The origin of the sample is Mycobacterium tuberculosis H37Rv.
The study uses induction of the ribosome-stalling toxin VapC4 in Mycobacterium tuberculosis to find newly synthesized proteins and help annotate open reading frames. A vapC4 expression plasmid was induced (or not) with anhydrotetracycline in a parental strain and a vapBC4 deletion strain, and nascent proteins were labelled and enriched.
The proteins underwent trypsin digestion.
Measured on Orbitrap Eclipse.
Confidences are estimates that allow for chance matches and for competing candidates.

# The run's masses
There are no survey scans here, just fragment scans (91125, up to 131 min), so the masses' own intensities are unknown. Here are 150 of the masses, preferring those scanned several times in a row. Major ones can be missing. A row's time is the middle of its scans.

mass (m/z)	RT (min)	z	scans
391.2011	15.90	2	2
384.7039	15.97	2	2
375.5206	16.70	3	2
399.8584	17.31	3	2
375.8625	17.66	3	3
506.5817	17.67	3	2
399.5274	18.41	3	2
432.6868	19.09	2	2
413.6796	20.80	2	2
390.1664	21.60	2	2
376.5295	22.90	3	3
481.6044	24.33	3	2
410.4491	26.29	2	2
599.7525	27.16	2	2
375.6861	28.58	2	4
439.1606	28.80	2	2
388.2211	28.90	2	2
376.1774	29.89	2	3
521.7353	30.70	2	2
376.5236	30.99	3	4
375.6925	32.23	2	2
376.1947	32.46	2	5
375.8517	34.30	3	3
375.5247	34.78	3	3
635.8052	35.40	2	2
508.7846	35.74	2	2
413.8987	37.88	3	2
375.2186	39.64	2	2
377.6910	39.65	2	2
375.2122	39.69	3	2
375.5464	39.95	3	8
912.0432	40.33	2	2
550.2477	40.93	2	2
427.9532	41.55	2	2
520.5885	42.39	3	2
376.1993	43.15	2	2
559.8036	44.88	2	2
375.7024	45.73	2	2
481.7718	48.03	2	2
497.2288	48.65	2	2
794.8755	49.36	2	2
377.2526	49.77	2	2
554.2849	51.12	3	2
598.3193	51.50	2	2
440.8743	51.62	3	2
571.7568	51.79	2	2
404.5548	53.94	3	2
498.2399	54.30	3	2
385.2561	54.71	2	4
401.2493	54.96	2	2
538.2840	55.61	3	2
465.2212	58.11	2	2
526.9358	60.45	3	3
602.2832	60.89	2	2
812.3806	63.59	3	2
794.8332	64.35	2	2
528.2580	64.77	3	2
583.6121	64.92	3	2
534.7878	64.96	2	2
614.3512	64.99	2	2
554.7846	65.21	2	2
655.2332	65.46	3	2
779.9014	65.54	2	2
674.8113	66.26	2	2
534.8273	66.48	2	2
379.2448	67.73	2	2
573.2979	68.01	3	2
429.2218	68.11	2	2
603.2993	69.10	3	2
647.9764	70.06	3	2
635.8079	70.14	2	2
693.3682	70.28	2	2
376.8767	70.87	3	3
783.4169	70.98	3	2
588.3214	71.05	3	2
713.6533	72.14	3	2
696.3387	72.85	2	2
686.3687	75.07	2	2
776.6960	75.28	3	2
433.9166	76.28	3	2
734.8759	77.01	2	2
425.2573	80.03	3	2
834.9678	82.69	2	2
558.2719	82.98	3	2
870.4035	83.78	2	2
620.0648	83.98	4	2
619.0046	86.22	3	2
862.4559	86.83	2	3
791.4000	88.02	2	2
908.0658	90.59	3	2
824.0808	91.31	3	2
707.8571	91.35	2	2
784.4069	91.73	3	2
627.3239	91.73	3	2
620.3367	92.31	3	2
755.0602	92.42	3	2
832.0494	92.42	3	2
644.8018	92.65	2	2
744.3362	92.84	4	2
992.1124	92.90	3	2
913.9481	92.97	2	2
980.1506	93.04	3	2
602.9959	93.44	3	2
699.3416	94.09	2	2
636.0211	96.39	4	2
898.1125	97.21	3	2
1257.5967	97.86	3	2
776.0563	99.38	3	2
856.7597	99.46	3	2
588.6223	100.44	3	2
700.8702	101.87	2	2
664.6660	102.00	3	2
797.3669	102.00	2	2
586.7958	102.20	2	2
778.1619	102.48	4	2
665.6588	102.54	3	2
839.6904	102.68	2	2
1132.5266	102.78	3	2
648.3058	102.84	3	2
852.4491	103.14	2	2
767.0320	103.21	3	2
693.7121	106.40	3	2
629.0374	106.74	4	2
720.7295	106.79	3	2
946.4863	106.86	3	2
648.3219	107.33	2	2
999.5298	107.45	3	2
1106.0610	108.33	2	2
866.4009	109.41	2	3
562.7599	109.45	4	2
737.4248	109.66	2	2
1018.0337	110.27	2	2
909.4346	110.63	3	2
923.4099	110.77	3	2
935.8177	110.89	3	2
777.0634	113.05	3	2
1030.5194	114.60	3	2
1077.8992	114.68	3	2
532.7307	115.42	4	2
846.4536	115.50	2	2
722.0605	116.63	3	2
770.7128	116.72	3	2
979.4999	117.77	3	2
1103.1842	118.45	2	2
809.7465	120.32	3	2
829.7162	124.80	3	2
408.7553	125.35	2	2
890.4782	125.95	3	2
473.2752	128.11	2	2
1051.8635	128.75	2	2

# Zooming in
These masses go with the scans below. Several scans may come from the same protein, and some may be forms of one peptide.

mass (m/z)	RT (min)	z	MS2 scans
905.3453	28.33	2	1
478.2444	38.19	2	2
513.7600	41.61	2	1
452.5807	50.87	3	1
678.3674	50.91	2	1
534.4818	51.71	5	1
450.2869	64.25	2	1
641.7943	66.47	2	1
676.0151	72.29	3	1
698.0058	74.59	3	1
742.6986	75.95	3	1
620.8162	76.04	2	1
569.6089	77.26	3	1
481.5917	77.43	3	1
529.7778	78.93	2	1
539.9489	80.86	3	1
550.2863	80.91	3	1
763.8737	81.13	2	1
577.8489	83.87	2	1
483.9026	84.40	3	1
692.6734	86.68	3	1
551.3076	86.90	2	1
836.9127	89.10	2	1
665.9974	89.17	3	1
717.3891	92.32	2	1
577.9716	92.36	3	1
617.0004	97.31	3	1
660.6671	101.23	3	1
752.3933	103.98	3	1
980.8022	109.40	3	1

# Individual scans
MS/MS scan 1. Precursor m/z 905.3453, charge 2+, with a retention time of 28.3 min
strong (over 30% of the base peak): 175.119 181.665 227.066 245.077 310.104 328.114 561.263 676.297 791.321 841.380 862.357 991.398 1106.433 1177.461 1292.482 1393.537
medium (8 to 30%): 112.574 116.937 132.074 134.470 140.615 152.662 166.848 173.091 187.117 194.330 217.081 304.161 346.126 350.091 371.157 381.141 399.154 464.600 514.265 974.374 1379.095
Sequences that fit: {"EDTATDADEADDQEER": 0.99}
Assignments: 173.091 is internal TA | 175.119 is y1 | 217.081 is a2 | 227.066 is b2-H2O | 245.077 is b2 | 304.161 is y2 | 328.114 is b3-H2O | 346.126 is b3 | 399.154 is b4-H2O | 561.263 is y4 | 676.297 is y5 | 791.321 is y6 | 862.357 is y7 | 974.374 is y8-NH3 | 991.398 is y8 | 1106.433 is y9 | 1177.461 is y10 | 1292.482 is y11 | 1393.537 is y12

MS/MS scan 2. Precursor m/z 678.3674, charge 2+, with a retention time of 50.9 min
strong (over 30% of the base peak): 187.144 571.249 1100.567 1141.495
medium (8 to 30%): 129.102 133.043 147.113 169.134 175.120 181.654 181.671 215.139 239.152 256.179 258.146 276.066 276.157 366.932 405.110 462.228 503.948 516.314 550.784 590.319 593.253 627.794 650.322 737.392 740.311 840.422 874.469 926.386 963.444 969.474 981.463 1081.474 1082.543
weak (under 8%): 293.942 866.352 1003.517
Sequences that fit: {"VRPETAADEIVR": 0.99}
Assignments: 175.120 is y1 | 239.152 is b2-NH3 | 256.179 is b2 | 516.314 is y4 | 550.784 is y10++ | 840.422 is b8 | 874.469 is y8 | 969.474 is b9 | 1003.517 is y9 | 1082.543 is b10 | 1100.567 is y10

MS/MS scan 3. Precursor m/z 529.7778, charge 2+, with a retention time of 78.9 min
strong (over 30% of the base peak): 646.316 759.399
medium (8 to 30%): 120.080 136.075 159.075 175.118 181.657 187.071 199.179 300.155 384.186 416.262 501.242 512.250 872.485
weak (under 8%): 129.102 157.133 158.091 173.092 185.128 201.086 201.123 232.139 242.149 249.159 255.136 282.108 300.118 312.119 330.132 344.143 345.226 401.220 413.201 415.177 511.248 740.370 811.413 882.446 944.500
Sequences that fit: {"DALLDDALGR": 0.99}
Assignments: 157.133 is internal AL-CO | 158.091 is y1-NH3 | 159.075 is a2 | 175.118 is y1 | 185.128 is internal AL | 187.071 is b2 | 232.139 is y2 | 242.149 is internal ALG | 300.155 is b3 | 344.143 is internal LDD | 345.226 is y3 | 416.262 is y4 | 646.316 is y6 | 759.399 is y7 | 872.485 is y8

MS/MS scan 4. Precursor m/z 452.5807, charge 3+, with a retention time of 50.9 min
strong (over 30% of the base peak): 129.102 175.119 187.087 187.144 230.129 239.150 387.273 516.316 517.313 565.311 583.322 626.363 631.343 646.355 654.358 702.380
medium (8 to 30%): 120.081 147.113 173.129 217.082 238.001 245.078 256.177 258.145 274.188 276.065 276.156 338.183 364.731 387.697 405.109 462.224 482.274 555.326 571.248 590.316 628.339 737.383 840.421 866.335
Same neutral mass as scan 2, at another charge and at about the same time. The peaks in common include that scan's b2, b8, y1 and y4.
Sequences that fit: {"VRPETAADEIVR": 0.99}
Assignments: 120.081 is b2-NH3++ | 175.119 is y1 | 217.082 is internal DE-CO | 239.150 is b2-NH3 | 245.078 is internal DE | 256.177 is b2 | 274.188 is y2 | 387.273 is y3 | 482.274 is b4 | 516.316 is y4 | 555.326 is a5 | 565.311 is b5-H2O | 583.322 is b5 | 626.363 is a6 | 631.343 is y5 | 654.358 is b6 | 702.380 is y6 | 840.421 is b8

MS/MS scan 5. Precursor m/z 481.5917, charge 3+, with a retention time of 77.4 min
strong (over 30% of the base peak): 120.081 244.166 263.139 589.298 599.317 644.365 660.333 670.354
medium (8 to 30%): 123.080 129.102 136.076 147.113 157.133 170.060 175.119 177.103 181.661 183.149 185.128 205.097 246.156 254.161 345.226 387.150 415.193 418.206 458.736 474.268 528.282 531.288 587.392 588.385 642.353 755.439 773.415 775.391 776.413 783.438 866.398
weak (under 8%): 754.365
Sequences that fit: {"REELAALADEVAR": 0.99}
Assignments: 157.133 is internal LA-CO | 175.119 is y1 | 185.128 is internal LA | 246.156 is y2 | 345.226 is y3 | 415.193 is b3 | 474.268 is y4 | 528.282 is b4 | 589.298 is y5 | 599.317 is b5 | 660.333 is y6 | 670.354 is b6 | 755.439 is a7 | 773.415 is y7 | 783.438 is b7

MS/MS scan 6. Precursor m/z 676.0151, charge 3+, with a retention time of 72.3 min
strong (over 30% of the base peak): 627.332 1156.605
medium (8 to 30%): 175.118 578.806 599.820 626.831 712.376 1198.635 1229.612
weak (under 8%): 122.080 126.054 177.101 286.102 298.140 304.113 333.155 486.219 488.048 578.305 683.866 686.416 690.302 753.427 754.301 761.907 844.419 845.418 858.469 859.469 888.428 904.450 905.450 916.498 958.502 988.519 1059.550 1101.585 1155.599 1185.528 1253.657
Sequences that fit: {"TSDVTVGPAPGQYQLSHLR": 0.99}
Assignments: 175.118 is y1 | 286.102 is b3-H2O | 304.113 is b3 | 486.219 is b5-H2O | 599.820 is y10++ | 626.831 is y11-NH3++ | 683.866 is y12++ | 712.376 is y13++ | 753.427 is y6 | 761.907 is y14++ | 916.498 is y7 | 1101.585 is y9 | 1198.635 is y10

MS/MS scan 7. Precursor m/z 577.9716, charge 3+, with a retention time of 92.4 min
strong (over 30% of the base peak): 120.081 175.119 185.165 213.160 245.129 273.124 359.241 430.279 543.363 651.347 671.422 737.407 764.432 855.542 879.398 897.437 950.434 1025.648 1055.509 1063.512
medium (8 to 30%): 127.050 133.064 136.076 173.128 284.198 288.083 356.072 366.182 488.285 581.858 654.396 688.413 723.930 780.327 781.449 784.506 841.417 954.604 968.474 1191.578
Sequences that fit: {"VLAFFVSAC[Carbamidomethyl]SAPGHIR": 0.90}
Assignments: 120.081 is immonium F | 175.119 is y1 | 185.165 is a2 | 213.160 is b2 | 284.198 is b3 | 366.182 is internal AFF | 737.407 is y7 | 764.432 is b7 | 897.437 is y8 | 968.474 is y9 | 1055.509 is y10
Further peaks fit a co-eluting peptide: GDDAAAAHAVALQIAALR [z=3] - 288.083 is b3 | 359.241 is y3 | 430.279 is y4 | 543.363 is y5 | 671.422 is y6 | 780.327 is b9 | 784.506 is y7 | 855.542 is y8 | 879.398 is b10 | 950.434 is b11 | 954.604 is y9 | 1025.648 is y10 | 1063.512 is b12 | 1191.578 is b13

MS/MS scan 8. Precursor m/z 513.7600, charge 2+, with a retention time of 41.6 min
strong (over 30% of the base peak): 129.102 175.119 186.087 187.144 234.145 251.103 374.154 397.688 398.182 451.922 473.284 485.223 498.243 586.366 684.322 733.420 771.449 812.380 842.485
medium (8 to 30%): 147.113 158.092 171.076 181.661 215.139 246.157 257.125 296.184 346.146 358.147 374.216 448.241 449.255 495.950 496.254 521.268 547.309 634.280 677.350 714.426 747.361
Sequences that fit: {"TLQWHDRA": 0.98}
Assignments: 187.144 is a2 | 215.139 is b2 | 246.157 is y2 | 397.688 is y6-H2O++ | 398.182 is y6-NH3++ | 498.243 is y4 | 684.322 is y5 | 812.380 is y6

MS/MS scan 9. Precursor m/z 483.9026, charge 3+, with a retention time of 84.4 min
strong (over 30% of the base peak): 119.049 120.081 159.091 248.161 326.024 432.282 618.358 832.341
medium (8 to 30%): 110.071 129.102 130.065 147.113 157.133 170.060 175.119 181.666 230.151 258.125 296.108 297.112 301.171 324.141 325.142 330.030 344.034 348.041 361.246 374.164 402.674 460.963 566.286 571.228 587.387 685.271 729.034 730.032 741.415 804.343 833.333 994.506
Sequences that fit: {"GGGFHDGGFWAITK": 0.99}
Assignments: 110.071 is immonium H | 120.081 is immonium F | 129.102 is y1-H2O | 147.113 is y1 | 159.091 is immonium W | 230.151 is y2-H2O | 248.161 is y2 | 258.125 is internal WA | 301.171 is y5-NH3++ | 361.246 is y3 | 432.282 is y4 | 566.286 is y10++ | 571.228 is b6 | 618.358 is y5 | 685.271 is b8 | 804.343 is a9 | 832.341 is b9 | 994.506 is y9

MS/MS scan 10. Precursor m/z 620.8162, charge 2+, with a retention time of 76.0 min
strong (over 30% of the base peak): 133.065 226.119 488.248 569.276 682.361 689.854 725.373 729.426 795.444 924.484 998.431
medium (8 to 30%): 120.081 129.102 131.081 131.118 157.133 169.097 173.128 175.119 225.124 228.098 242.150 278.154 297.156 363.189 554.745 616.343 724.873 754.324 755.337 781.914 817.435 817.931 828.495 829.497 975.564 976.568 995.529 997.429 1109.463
Sequences that fit: {"ASSAELIGYAMK": 0.99}
Assignments: 129.102 is y1-H2O | 131.081 is a2 | 228.098 is b3-H2O | 278.154 is y2 | 569.276 is y5 | 682.361 is y6 | 795.444 is y7 | 924.484 is y8 | 995.529 is y9
Further peaks fit a co-eluting peptide: AGPALAC[Carbamidomethyl]GNAFVLKPSER [z=3] - 175.119 is y1 | 226.119 is b3 | 297.156 is b4 | 488.248 is y4 | 616.343 is y5 | 729.426 is y6 | 828.495 is y7 | 975.564 is y8

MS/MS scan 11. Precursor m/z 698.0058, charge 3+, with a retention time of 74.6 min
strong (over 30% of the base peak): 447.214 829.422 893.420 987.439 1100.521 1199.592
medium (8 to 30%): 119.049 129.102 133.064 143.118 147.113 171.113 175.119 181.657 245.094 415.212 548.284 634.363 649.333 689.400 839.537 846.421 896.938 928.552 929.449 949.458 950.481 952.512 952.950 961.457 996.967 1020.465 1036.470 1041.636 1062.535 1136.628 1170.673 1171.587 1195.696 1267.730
Sequences that fit: {"VAETGDREELVPM[Oxidation]TPFER": 0.99}
Assignments: 143.118 is a2 | 171.113 is b2 | 175.119 is y1 | 245.094 is internal PM[Oxidation] | 415.212 is y7-CH4SO++ | 447.214 is y7++ | 548.284 is y4 | 649.333 is y5 | 829.422 is y7-CH4SO | 846.421 is y14++ | 893.420 is y7 | 896.938 is y15++ | 929.449 is y16-CH4SO++ | 952.950 is y16-NH3++ | 961.457 is y16++ | 987.439 is b9 | 996.967 is y17++ | 1100.521 is b10 | 1199.592 is b11
Further peaks fit a co-eluting peptide: KPEIAEANVLALK [z=2] - 147.113 is y1 | 928.552 is y9 | 952.512 is b9 | 1041.636 is y10 | 1136.628 is b11 | 1170.673 is y11 | 1267.730 is y12

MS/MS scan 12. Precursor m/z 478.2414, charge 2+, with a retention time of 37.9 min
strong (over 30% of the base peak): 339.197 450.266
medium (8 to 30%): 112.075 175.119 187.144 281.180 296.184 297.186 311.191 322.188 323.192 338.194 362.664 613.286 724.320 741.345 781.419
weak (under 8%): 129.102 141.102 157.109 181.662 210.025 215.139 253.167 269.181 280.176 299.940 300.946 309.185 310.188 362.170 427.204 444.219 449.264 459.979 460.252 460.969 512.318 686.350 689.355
Compared with scan 8, this peptide measures about 71.04 Da lighter. Recurring here: scan 8's b2. Shifted by that mass: that scan's y2 to 175.119 (y1 here), y4 to 427.204 (y3 here), y5 to 613.286 (y4 here), y6 to 741.345 (y5 here).
Sequences that fit: {"TLQWHDR": 0.98}
Assignments: 157.109 is y1-H2O | 175.119 is y1 | 187.144 is a2 | 215.139 is b2 | 362.170 is y5-H2O++ | 362.664 is y5-NH3++ | 427.204 is y3 | 613.286 is y4 | 724.320 is y5-NH3 | 741.345 is y5

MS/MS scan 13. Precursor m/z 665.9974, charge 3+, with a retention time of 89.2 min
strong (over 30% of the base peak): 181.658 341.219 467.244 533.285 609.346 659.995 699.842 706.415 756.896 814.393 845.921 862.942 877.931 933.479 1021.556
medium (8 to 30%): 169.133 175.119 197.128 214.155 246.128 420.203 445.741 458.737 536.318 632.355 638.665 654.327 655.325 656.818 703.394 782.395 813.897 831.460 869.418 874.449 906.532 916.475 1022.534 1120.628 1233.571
Sequences that fit: {"QLQDLSDREM[Oxidation]LDLFTR": 0.90}
Assignments: 175.119 is y1 | 214.155 is a2 | 536.318 is y4 | 659.995 is p-H2O+++ | 699.842 is y11++ | 813.897 is y13++ | 814.393 is y13++ M+1 | 869.418 is y14-NH3++ | 877.931 is y14++
Further peaks fit a co-eluting peptide: IPVDSIYSPVLK [z=2] - 706.415 is y6 | 906.532 is y8 | 1021.556 is y9 | 1120.628 is y10

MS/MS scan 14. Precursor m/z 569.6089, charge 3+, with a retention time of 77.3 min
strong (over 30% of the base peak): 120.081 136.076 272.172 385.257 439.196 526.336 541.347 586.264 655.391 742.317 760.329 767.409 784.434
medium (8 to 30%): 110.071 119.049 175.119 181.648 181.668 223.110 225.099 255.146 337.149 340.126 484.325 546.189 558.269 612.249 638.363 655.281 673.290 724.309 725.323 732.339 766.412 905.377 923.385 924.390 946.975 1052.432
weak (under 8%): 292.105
Sequences that fit: {"HSDVFSSYENGVIPR": 0.99}
Assignments: 110.071 is immonium H | 120.081 is immonium F | 136.076 is immonium Y | 175.119 is y1 | 225.099 is b2 | 255.146 is y2-NH3 | 272.172 is y2 | 337.149 is b6++ | 340.126 is b3 | 385.257 is y3 | 439.196 is b4 | 484.325 is y4 | 541.347 is y5 | 558.269 is a5 | 586.264 is b5 | 612.249 is b11++ | 638.363 is y6-NH3 | 655.281 is b6-H2O | 655.391 is y6 | 673.290 is b6 | 742.317 is b7-H2O | 760.329 is b7 | 767.409 is y7-NH3 | 784.434 is y7 | 905.377 is b8-H2O | 923.385 is b8 | 1052.432 is b9

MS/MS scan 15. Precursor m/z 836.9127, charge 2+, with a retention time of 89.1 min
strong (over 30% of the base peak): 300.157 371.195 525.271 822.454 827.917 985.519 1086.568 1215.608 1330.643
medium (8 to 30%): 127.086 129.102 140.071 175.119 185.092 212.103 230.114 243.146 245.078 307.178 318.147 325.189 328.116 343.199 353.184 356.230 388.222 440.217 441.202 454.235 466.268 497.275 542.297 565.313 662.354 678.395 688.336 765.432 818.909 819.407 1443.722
Sequences that fit: {"QTIDETYGSLGGYLR": 0.99}
Assignments: 175.119 is y1 | 212.103 is b2-H2O | 230.114 is b2 | 245.078 is internal DE | 325.189 is b3-H2O | 343.199 is b3 | 440.217 is b4-H2O | 441.202 is b4-NH3 | 565.313 is y5 | 678.395 is y6 | 765.432 is y7 | 822.454 is y8 | 827.917 is p-H2O++ | 985.519 is y9 | 1086.568 is y10 | 1215.608 is y11 | 1330.643 is y12 | 1443.722 is y13

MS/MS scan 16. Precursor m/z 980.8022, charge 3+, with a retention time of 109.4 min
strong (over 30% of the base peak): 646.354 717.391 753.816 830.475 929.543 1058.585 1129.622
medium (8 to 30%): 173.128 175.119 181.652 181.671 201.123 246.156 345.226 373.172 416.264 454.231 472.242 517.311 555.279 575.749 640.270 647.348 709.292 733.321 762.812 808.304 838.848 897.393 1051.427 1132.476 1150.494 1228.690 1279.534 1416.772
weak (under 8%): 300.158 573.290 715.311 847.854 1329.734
Sequences that fit: {"TVGDVTC[Carbamidomethyl]TGC[Carbamidomethyl]VESSASTVAEVIAETAVAR": 0.99}
Assignments: 173.128 is a2 | 175.119 is y1 | 201.123 is b2 | 246.156 is y2 | 300.158 is internal VAE | 345.226 is y3 | 373.172 is b4 | 416.264 is y4 | 454.231 is b5-H2O | 472.242 is b5 | 517.311 is y5 | 555.279 is b6-H2O | 573.290 is b6 | 646.354 is y6 | 715.311 is b7-H2O | 717.391 is y7 | 733.321 is b7 | 830.475 is y8 | 929.543 is y9 | 1051.427 is b10 | 1058.585 is y10 | 1129.622 is y11 | 1132.476 is b11-H2O | 1150.494 is b11 | 1228.690 is y12 | 1279.534 is b12 | 1329.734 is y13 | 1416.772 is y14

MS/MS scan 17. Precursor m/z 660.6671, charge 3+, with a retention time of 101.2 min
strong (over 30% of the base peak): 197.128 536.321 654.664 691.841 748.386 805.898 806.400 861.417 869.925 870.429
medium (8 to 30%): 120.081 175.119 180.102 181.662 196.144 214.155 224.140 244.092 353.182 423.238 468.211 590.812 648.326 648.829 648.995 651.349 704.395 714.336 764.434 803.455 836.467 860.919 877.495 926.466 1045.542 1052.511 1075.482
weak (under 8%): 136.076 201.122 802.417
Compared with scan 13, this peptide measures about 15.99 Da lighter. Recurring here: scan 13's y1 and y4. Shifted by that mass, divided by the ion's charge: scan 13's y11++ to 691.841, y13++ to 805.898, y14++ to 869.925.
Sequences that fit: {"QLQDLSDREMLDLFTR": 0.99}
Assignments: 120.081 is immonium F | 175.119 is y1 | 201.122 is internal LS | 214.155 is a2 | 224.140 is b2-H2O | 244.092 is internal QD | 353.182 is b3-NH3 | 423.238 is y3 | 468.211 is b4-NH3 | 536.321 is y4 | 590.812 is y9++ | 648.326 is y10++ | 648.829 is y10++ M+1 | 651.349 is y5 | 654.664 is p-H2O+++ | 691.841 is y11++ | 714.336 is b12-NH3++ | 748.386 is y12++ | 764.434 is y6 | 805.898 is y13++ | 806.400 is y13++ M+1 | 860.919 is y14-H2O++ | 861.417 is y14-NH3++ | 869.925 is y14++ | 870.429 is y14++ M+1 | 926.466 is y15++

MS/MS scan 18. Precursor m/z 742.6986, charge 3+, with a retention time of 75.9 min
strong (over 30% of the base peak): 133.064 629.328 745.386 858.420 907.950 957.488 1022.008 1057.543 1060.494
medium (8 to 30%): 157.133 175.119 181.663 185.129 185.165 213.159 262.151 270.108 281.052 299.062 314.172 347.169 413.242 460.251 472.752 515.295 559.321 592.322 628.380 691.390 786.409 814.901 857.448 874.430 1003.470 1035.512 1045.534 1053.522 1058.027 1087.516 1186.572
Sequences that fit: {"GAQVHVVTC[Carbamidomethyl]TLGEEGEVIGDR": 0.99}
Assignments: 175.119 is y1 | 347.169 is y3 | 460.251 is y4 | 559.321 is y5 | 592.322 is b6 | 691.390 is b7 | 745.386 is y7 | 858.420 is y16-H2O++ | 874.430 is y8 | 1003.470 is y9 | 1035.512 is b10-H2O | 1053.522 is b10 | 1060.494 is y10

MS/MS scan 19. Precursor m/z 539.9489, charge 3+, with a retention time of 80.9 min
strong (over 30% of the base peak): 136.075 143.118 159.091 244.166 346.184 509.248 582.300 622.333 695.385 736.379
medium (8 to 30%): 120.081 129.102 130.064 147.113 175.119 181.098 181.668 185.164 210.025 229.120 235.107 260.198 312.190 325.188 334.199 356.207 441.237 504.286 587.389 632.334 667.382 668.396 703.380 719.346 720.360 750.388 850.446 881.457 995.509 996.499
Sequences that fit: {"AQRPELWNLYNGR isolated at M+1": 0.99}
Assignments: 136.075 is immonium Y | 159.091 is immonium W | 175.119 is y1 | 346.184 is y3 | 356.207 is b3 | 441.237 is b7++ | 509.248 is y4 | 582.300 is b5 | 622.333 is y5 | 695.385 is b6 | 719.346 is y6-NH3 | 736.379 is y6 | 881.457 is b7 | 995.509 is b8

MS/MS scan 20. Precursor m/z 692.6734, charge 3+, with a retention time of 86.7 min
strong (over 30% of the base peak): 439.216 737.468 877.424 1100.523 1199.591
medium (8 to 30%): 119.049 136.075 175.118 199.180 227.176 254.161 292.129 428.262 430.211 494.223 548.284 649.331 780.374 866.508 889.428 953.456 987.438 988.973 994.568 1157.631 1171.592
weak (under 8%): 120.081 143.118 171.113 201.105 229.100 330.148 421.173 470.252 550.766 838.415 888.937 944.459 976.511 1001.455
Relative to scan 11, this peptide measures about 16.00 Da lighter. Shared peaks include that scan's b2, b9, b10, b11, y1, y4 and y5. Moved by the same mass, divided by the ion's charge: that scan's y7 to 877.424, y7++ to 439.216, y14++ to 838.415, y15++ to 888.937, y16++ to 953.456.
Sequences that fit: {"VAETGDREELVPMTPFER": 0.99}
Assignments: 120.081 is immonium F | 143.118 is a2 | 171.113 is b2 | 175.118 is y1 | 201.105 is internal PM-CO | 229.100 is internal PM | 330.148 is internal PMT | 430.211 is y7-H2O++ | 439.216 is y7++ | 494.223 is b9++ | 548.284 is y4 | 550.766 is b10++ | 649.331 is y5 | 780.374 is y6 | 838.415 is y14++ | 877.424 is y7 | 888.937 is y15++ | 953.456 is y16++ | 987.438 is b9 | 988.973 is y17++ | 1100.523 is b10 | 1171.592 is a11 | 1199.591 is b11

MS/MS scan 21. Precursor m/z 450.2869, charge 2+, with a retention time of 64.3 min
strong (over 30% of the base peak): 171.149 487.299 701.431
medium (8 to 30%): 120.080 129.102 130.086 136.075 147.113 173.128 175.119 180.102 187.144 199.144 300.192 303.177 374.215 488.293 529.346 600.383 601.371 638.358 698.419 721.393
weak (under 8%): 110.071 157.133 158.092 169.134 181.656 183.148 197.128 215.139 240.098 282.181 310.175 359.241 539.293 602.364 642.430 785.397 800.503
Sequences that fit: {"VVTLLAAGR": 0.99}
Assignments: 158.092 is y1-NH3 | 171.149 is a2 | 175.119 is y1 | 187.144 is internal TL-CO | 197.128 is internal TL-H2O | 199.144 is b2 | 215.139 is internal TL | 282.181 is b3-H2O | 300.192 is b3 | 303.177 is y3 | 374.215 is y4 | 487.299 is y5 | 600.383 is y6 | 701.431 is y7 | 800.503 is y8

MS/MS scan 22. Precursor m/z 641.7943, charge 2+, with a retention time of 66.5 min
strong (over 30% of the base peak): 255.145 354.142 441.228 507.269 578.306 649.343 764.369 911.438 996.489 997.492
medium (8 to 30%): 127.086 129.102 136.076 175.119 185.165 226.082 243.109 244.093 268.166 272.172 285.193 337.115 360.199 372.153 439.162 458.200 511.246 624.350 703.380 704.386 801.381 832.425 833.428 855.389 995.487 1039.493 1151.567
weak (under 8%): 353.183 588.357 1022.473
Sequences that fit: {"ENQFDAAFGGAR": 0.99}
Assignments: 175.119 is y1 | 226.082 is b2-H2O | 244.093 is b2 | 354.142 is b3-H2O | 360.199 is y4 | 372.153 is b3 | 507.269 is y5 | 511.246 is y10-H2O++ | 578.306 is y6 | 649.343 is y7 | 764.369 is y8 | 911.438 is y9 | 1022.473 is y10-NH3 | 1039.493 is y10

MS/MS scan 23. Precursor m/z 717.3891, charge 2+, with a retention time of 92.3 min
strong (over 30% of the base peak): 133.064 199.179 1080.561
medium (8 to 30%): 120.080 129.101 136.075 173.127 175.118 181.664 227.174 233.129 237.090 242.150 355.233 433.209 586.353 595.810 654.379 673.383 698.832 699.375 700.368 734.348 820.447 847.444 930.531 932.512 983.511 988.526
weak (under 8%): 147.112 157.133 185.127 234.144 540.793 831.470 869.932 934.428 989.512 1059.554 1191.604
Sequences that fit: no reliable match

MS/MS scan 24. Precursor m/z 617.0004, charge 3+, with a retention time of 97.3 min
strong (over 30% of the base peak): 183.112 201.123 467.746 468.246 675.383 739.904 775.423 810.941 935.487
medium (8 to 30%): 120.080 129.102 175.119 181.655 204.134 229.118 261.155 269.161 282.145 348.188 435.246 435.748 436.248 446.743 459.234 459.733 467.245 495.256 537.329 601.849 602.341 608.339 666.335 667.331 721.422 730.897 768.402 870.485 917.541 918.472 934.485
Sequences that fit: {"EVAAEFERPVLLFSGGK": 0.99}
Assignments: 120.080 is immonium F | 129.102 is y1-H2O | 201.123 is a2 | 204.134 is y2 | 229.118 is b2 | 261.155 is y3 | 282.145 is b3-H2O | 348.188 is y4 | 495.256 is y5 | 537.329 is y10++ | 601.849 is y11++ | 608.339 is y6 | 675.383 is y12++ | 721.422 is y7 | 730.897 is y13-H2O++ | 739.904 is y13++ | 775.423 is y14++ | 810.941 is y15++ | 917.541 is y9

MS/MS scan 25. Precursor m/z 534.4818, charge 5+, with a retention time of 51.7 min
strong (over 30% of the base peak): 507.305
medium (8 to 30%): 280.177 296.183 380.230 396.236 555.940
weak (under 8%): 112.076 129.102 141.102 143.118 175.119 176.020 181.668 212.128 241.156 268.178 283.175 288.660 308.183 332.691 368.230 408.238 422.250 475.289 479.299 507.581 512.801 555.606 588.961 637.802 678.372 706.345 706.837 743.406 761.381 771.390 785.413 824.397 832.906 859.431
Sequences that fit: {"KIVHDAVAAVPGVHSESEGVEPERR": 0.90}
Assignments: 175.119 is y1 | 288.660 is b5-NH3++ | 332.691 is b6++ | 555.606 is y15+++ | 555.940 is y15+++ M+1 | 637.802 is y11++ | 706.345 is y12++ | 785.413 is y6 | 824.397 is y15-NH3++ | 832.906 is y15++

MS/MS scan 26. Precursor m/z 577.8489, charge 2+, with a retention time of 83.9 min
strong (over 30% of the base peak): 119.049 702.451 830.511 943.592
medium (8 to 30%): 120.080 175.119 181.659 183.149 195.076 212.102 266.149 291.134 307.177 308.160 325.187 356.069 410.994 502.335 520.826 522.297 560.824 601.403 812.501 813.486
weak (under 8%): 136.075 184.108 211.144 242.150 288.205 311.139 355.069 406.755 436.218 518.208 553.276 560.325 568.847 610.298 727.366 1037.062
Sequences that fit: {"NPIQTVTLLR": 0.99}
Assignments: 175.119 is y1 | 183.149 is internal PI-CO | 184.108 is a2 | 195.076 is b2-NH3 | 211.144 is internal PI | 212.102 is b2 | 242.150 is internal IQ | 288.205 is y2 | 307.177 is b3-H2O | 308.160 is b3-NH3 | 325.187 is b3 | 406.755 is y7-H2O++ | 436.218 is b4-NH3 | 502.335 is y4 | 520.826 is y9++ | 568.847 is p-H2O++ | 601.403 is y5 | 702.451 is y6 | 812.501 is y7-H2O | 813.486 is y7-NH3 | 830.511 is y7 | 943.592 is y8

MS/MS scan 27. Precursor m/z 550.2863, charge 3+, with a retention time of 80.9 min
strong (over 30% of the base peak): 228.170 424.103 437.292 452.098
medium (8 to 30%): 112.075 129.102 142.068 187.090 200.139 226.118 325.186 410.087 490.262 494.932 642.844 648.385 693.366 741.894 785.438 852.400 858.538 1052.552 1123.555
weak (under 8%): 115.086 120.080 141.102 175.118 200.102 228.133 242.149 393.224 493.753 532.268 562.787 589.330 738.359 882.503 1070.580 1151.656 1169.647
Sequences that fit: {"AAGVNIASINYHFGSK": 0.90}
Assignments: 115.086 is a2 | 120.080 is immonium F | 129.102 is y1-H2O | 200.102 is b3 | 738.359 is y6 | 852.400 is y7 | 1123.555 is y10

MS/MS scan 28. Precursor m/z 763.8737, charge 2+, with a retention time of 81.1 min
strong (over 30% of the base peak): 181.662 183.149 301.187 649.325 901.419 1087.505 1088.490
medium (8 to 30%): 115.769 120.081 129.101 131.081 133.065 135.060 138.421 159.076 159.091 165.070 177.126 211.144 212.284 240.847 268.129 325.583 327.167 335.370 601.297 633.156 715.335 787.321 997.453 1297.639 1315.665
Sequences that fit: {"SAAPIWWNGQDPGK": 0.99}
Assignments: 129.101 is y1-H2O | 131.081 is a2 | 159.076 is b2 | 159.091 is immonium W | 183.149 is internal PI-CO | 211.144 is internal PI | 301.187 is y3 | 327.167 is b4 | 601.297 is y6 | 649.325 is y11++ | 715.335 is y7 | 901.419 is y8 | 1087.505 is y9 | 1297.639 is y11

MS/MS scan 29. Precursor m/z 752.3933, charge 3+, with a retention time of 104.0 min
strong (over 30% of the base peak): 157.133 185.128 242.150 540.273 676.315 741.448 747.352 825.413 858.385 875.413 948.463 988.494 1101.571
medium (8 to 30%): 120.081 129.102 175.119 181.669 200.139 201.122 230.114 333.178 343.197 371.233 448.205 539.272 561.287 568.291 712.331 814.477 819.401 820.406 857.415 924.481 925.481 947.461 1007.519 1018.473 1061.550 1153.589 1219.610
Sequences that fit: {"AKNPADDIVTQLIQADIDGEK isolated at M+1": 0.99}
Assignments: 129.102 is y1-H2O | 200.139 is b2 | 201.122 is internal VT | 230.114 is internal TQ | 242.150 is internal QL | 333.178 is y3 | 343.197 is internal TQL | 448.205 is y4 | 561.287 is y5 | 568.291 is b11-H2O++ | 676.315 is y6 | 712.331 is b7 | 747.352 is y7 | 825.413 is b8 | 858.385 is y8-NH3 | 875.413 is y8 | 924.481 is b9 | 925.481 is b9 M+1 | 988.494 is y9 | 1007.519 is b10-H2O | 1101.571 is y10 | 1153.589 is b11

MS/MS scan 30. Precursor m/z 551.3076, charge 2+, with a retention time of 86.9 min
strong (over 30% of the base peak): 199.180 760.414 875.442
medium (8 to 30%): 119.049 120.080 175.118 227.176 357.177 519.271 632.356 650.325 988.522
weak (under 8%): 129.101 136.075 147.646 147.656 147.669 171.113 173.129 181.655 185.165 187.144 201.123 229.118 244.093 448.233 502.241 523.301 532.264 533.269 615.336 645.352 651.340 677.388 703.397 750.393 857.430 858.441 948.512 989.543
Sequences that fit: {"LLDGALAC[Carbamidomethyl]LR": 0.99}
Assignments: 175.118 is y1 | 199.180 is a2 | 201.123 is internal LD-CO | 227.176 is b2 | 229.118 is internal LD | 244.093 is internal DGA | 357.177 is internal LDGA | 448.233 is y3 | 502.241 is y4-NH3 | 519.271 is y4 | 632.356 is y5 | 703.397 is y6 | 760.414 is y7 | 857.430 is y8-H2O | 875.442 is y8 | 988.522 is y9

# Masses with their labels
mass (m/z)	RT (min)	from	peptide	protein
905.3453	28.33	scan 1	EDTATDADEADDQEER	Conserved protein similar to jag protein (O53598)
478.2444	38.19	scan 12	TLQWHDR	tesA
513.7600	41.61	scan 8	TLQWHDRA	tesA
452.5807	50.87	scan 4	VRPETAADEIVR	cyp125
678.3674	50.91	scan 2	VRPETAADEIVR	cyp125
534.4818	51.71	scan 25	KIVHDAVAAVPGVHSESEGVEPERR	Conserved protein similar to jag protein (O53598)
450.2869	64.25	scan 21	VVTLLAAGR	ptpB
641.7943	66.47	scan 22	ENQFDAAFGGAR	cysD
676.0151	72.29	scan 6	TSDVTVGPAPGQYQLSHLR	cysD
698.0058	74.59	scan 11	VAETGDREELVPM[Oxidation]TPFER	Conserved protein similar to jag protein (O53598)
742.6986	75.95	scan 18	GAQVHVVTC[Carbamidomethyl]TLGEEGEVIGDR	mshB
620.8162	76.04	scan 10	ASSAELIGYAMK	cyp125
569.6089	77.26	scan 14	HSDVFSSYENGVIPR	cyp125
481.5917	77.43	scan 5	REELAALADEVAR	Conserved protein similar to jag protein (O53598)
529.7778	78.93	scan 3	DALLDDALGR	Possible transcriptional regulatory protein (Possibly TetR/AcrR-family) (O07252)
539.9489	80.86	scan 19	AQRPELWNLYNGR isolated at M+1	cysD
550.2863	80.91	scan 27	AAGVNIASINYHFGSK	Possible transcriptional regulatory protein (Possibly TetR/AcrR-family) (O07252)
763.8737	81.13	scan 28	SAAPIWWNGQDPGK	cyp125
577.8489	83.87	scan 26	NPIQTVTLLR	cysD
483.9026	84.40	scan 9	GGGFHDGGFWAITK	cyp125
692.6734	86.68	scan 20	VAETGDREELVPMTPFER	Conserved protein similar to jag protein (O53598)
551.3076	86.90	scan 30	LLDGALAC[Carbamidomethyl]LR	Possible transcriptional regulatory protein (Possibly TetR/AcrR-family) (O07252)
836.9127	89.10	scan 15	QTIDETYGSLGGYLR	ptpB
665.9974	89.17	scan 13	QLQDLSDREM[Oxidation]LDLFTR	tesA
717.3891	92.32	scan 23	not assigned	-
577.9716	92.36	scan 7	VLAFFVSAC[Carbamidomethyl]SAPGHIR	tesA
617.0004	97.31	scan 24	EVAAEFERPVLLFSGGK	cysD
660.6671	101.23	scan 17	QLQDLSDREMLDLFTR	tesA
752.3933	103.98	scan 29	AKNPADDIVTQLIQADIDGEK isolated at M+1	cyp125
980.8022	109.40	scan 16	TVGDVTC[Carbamidomethyl]TGC[Carbamidomethyl]VESSASTVAEVIAETAVAR	cysD

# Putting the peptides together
- Scans 1, 5, 11, 20 and 25: 4 peptides of Conserved protein similar to jag protein (Rv3920c, O53598). These scans cover residues 22-37, 125-137 and 139-181 of its 187 residues.
- Scans 2, 4, 9, 10, 14, 28 and 29: 6 peptides of Steroid C26-monooxygenase (cyp125, P9WPP1). These scans cover residues 48-75, 85-99, 215-226, 232-252 and 297-308 of its 433 residues.
- Scans 3, 27 and 30: 3 peptides of Possible transcriptional regulatory protein (Possibly TetR/AcrR-family) (Rv0328, O07252). These scans cover residues 11-20 and 35-60 of its 200 residues.
- Scans 6, 16, 19, 22, 24 and 26: 6 peptides of Sulfate adenylyltransferase subunit 2 (cysD, P9WIK1). These scans cover residues 2-20, 32-48, 119-128, 132-143, 169-181 and 254-282 of its 309 residues.
- Scans 7, 8, 12, 13 and 17: 4 peptides of Thioesterase TesA (tesA, P9WQD5). These scans cover residues 124-139, 142-157 and 254-261 of its 261 residues.
- Scans 15 and 21: 2 peptides of Triple specificity protein phosphatase PtpB (ptpB, I6WXK4). These scans cover residues 146-154 and 244-258 of its 276 residues.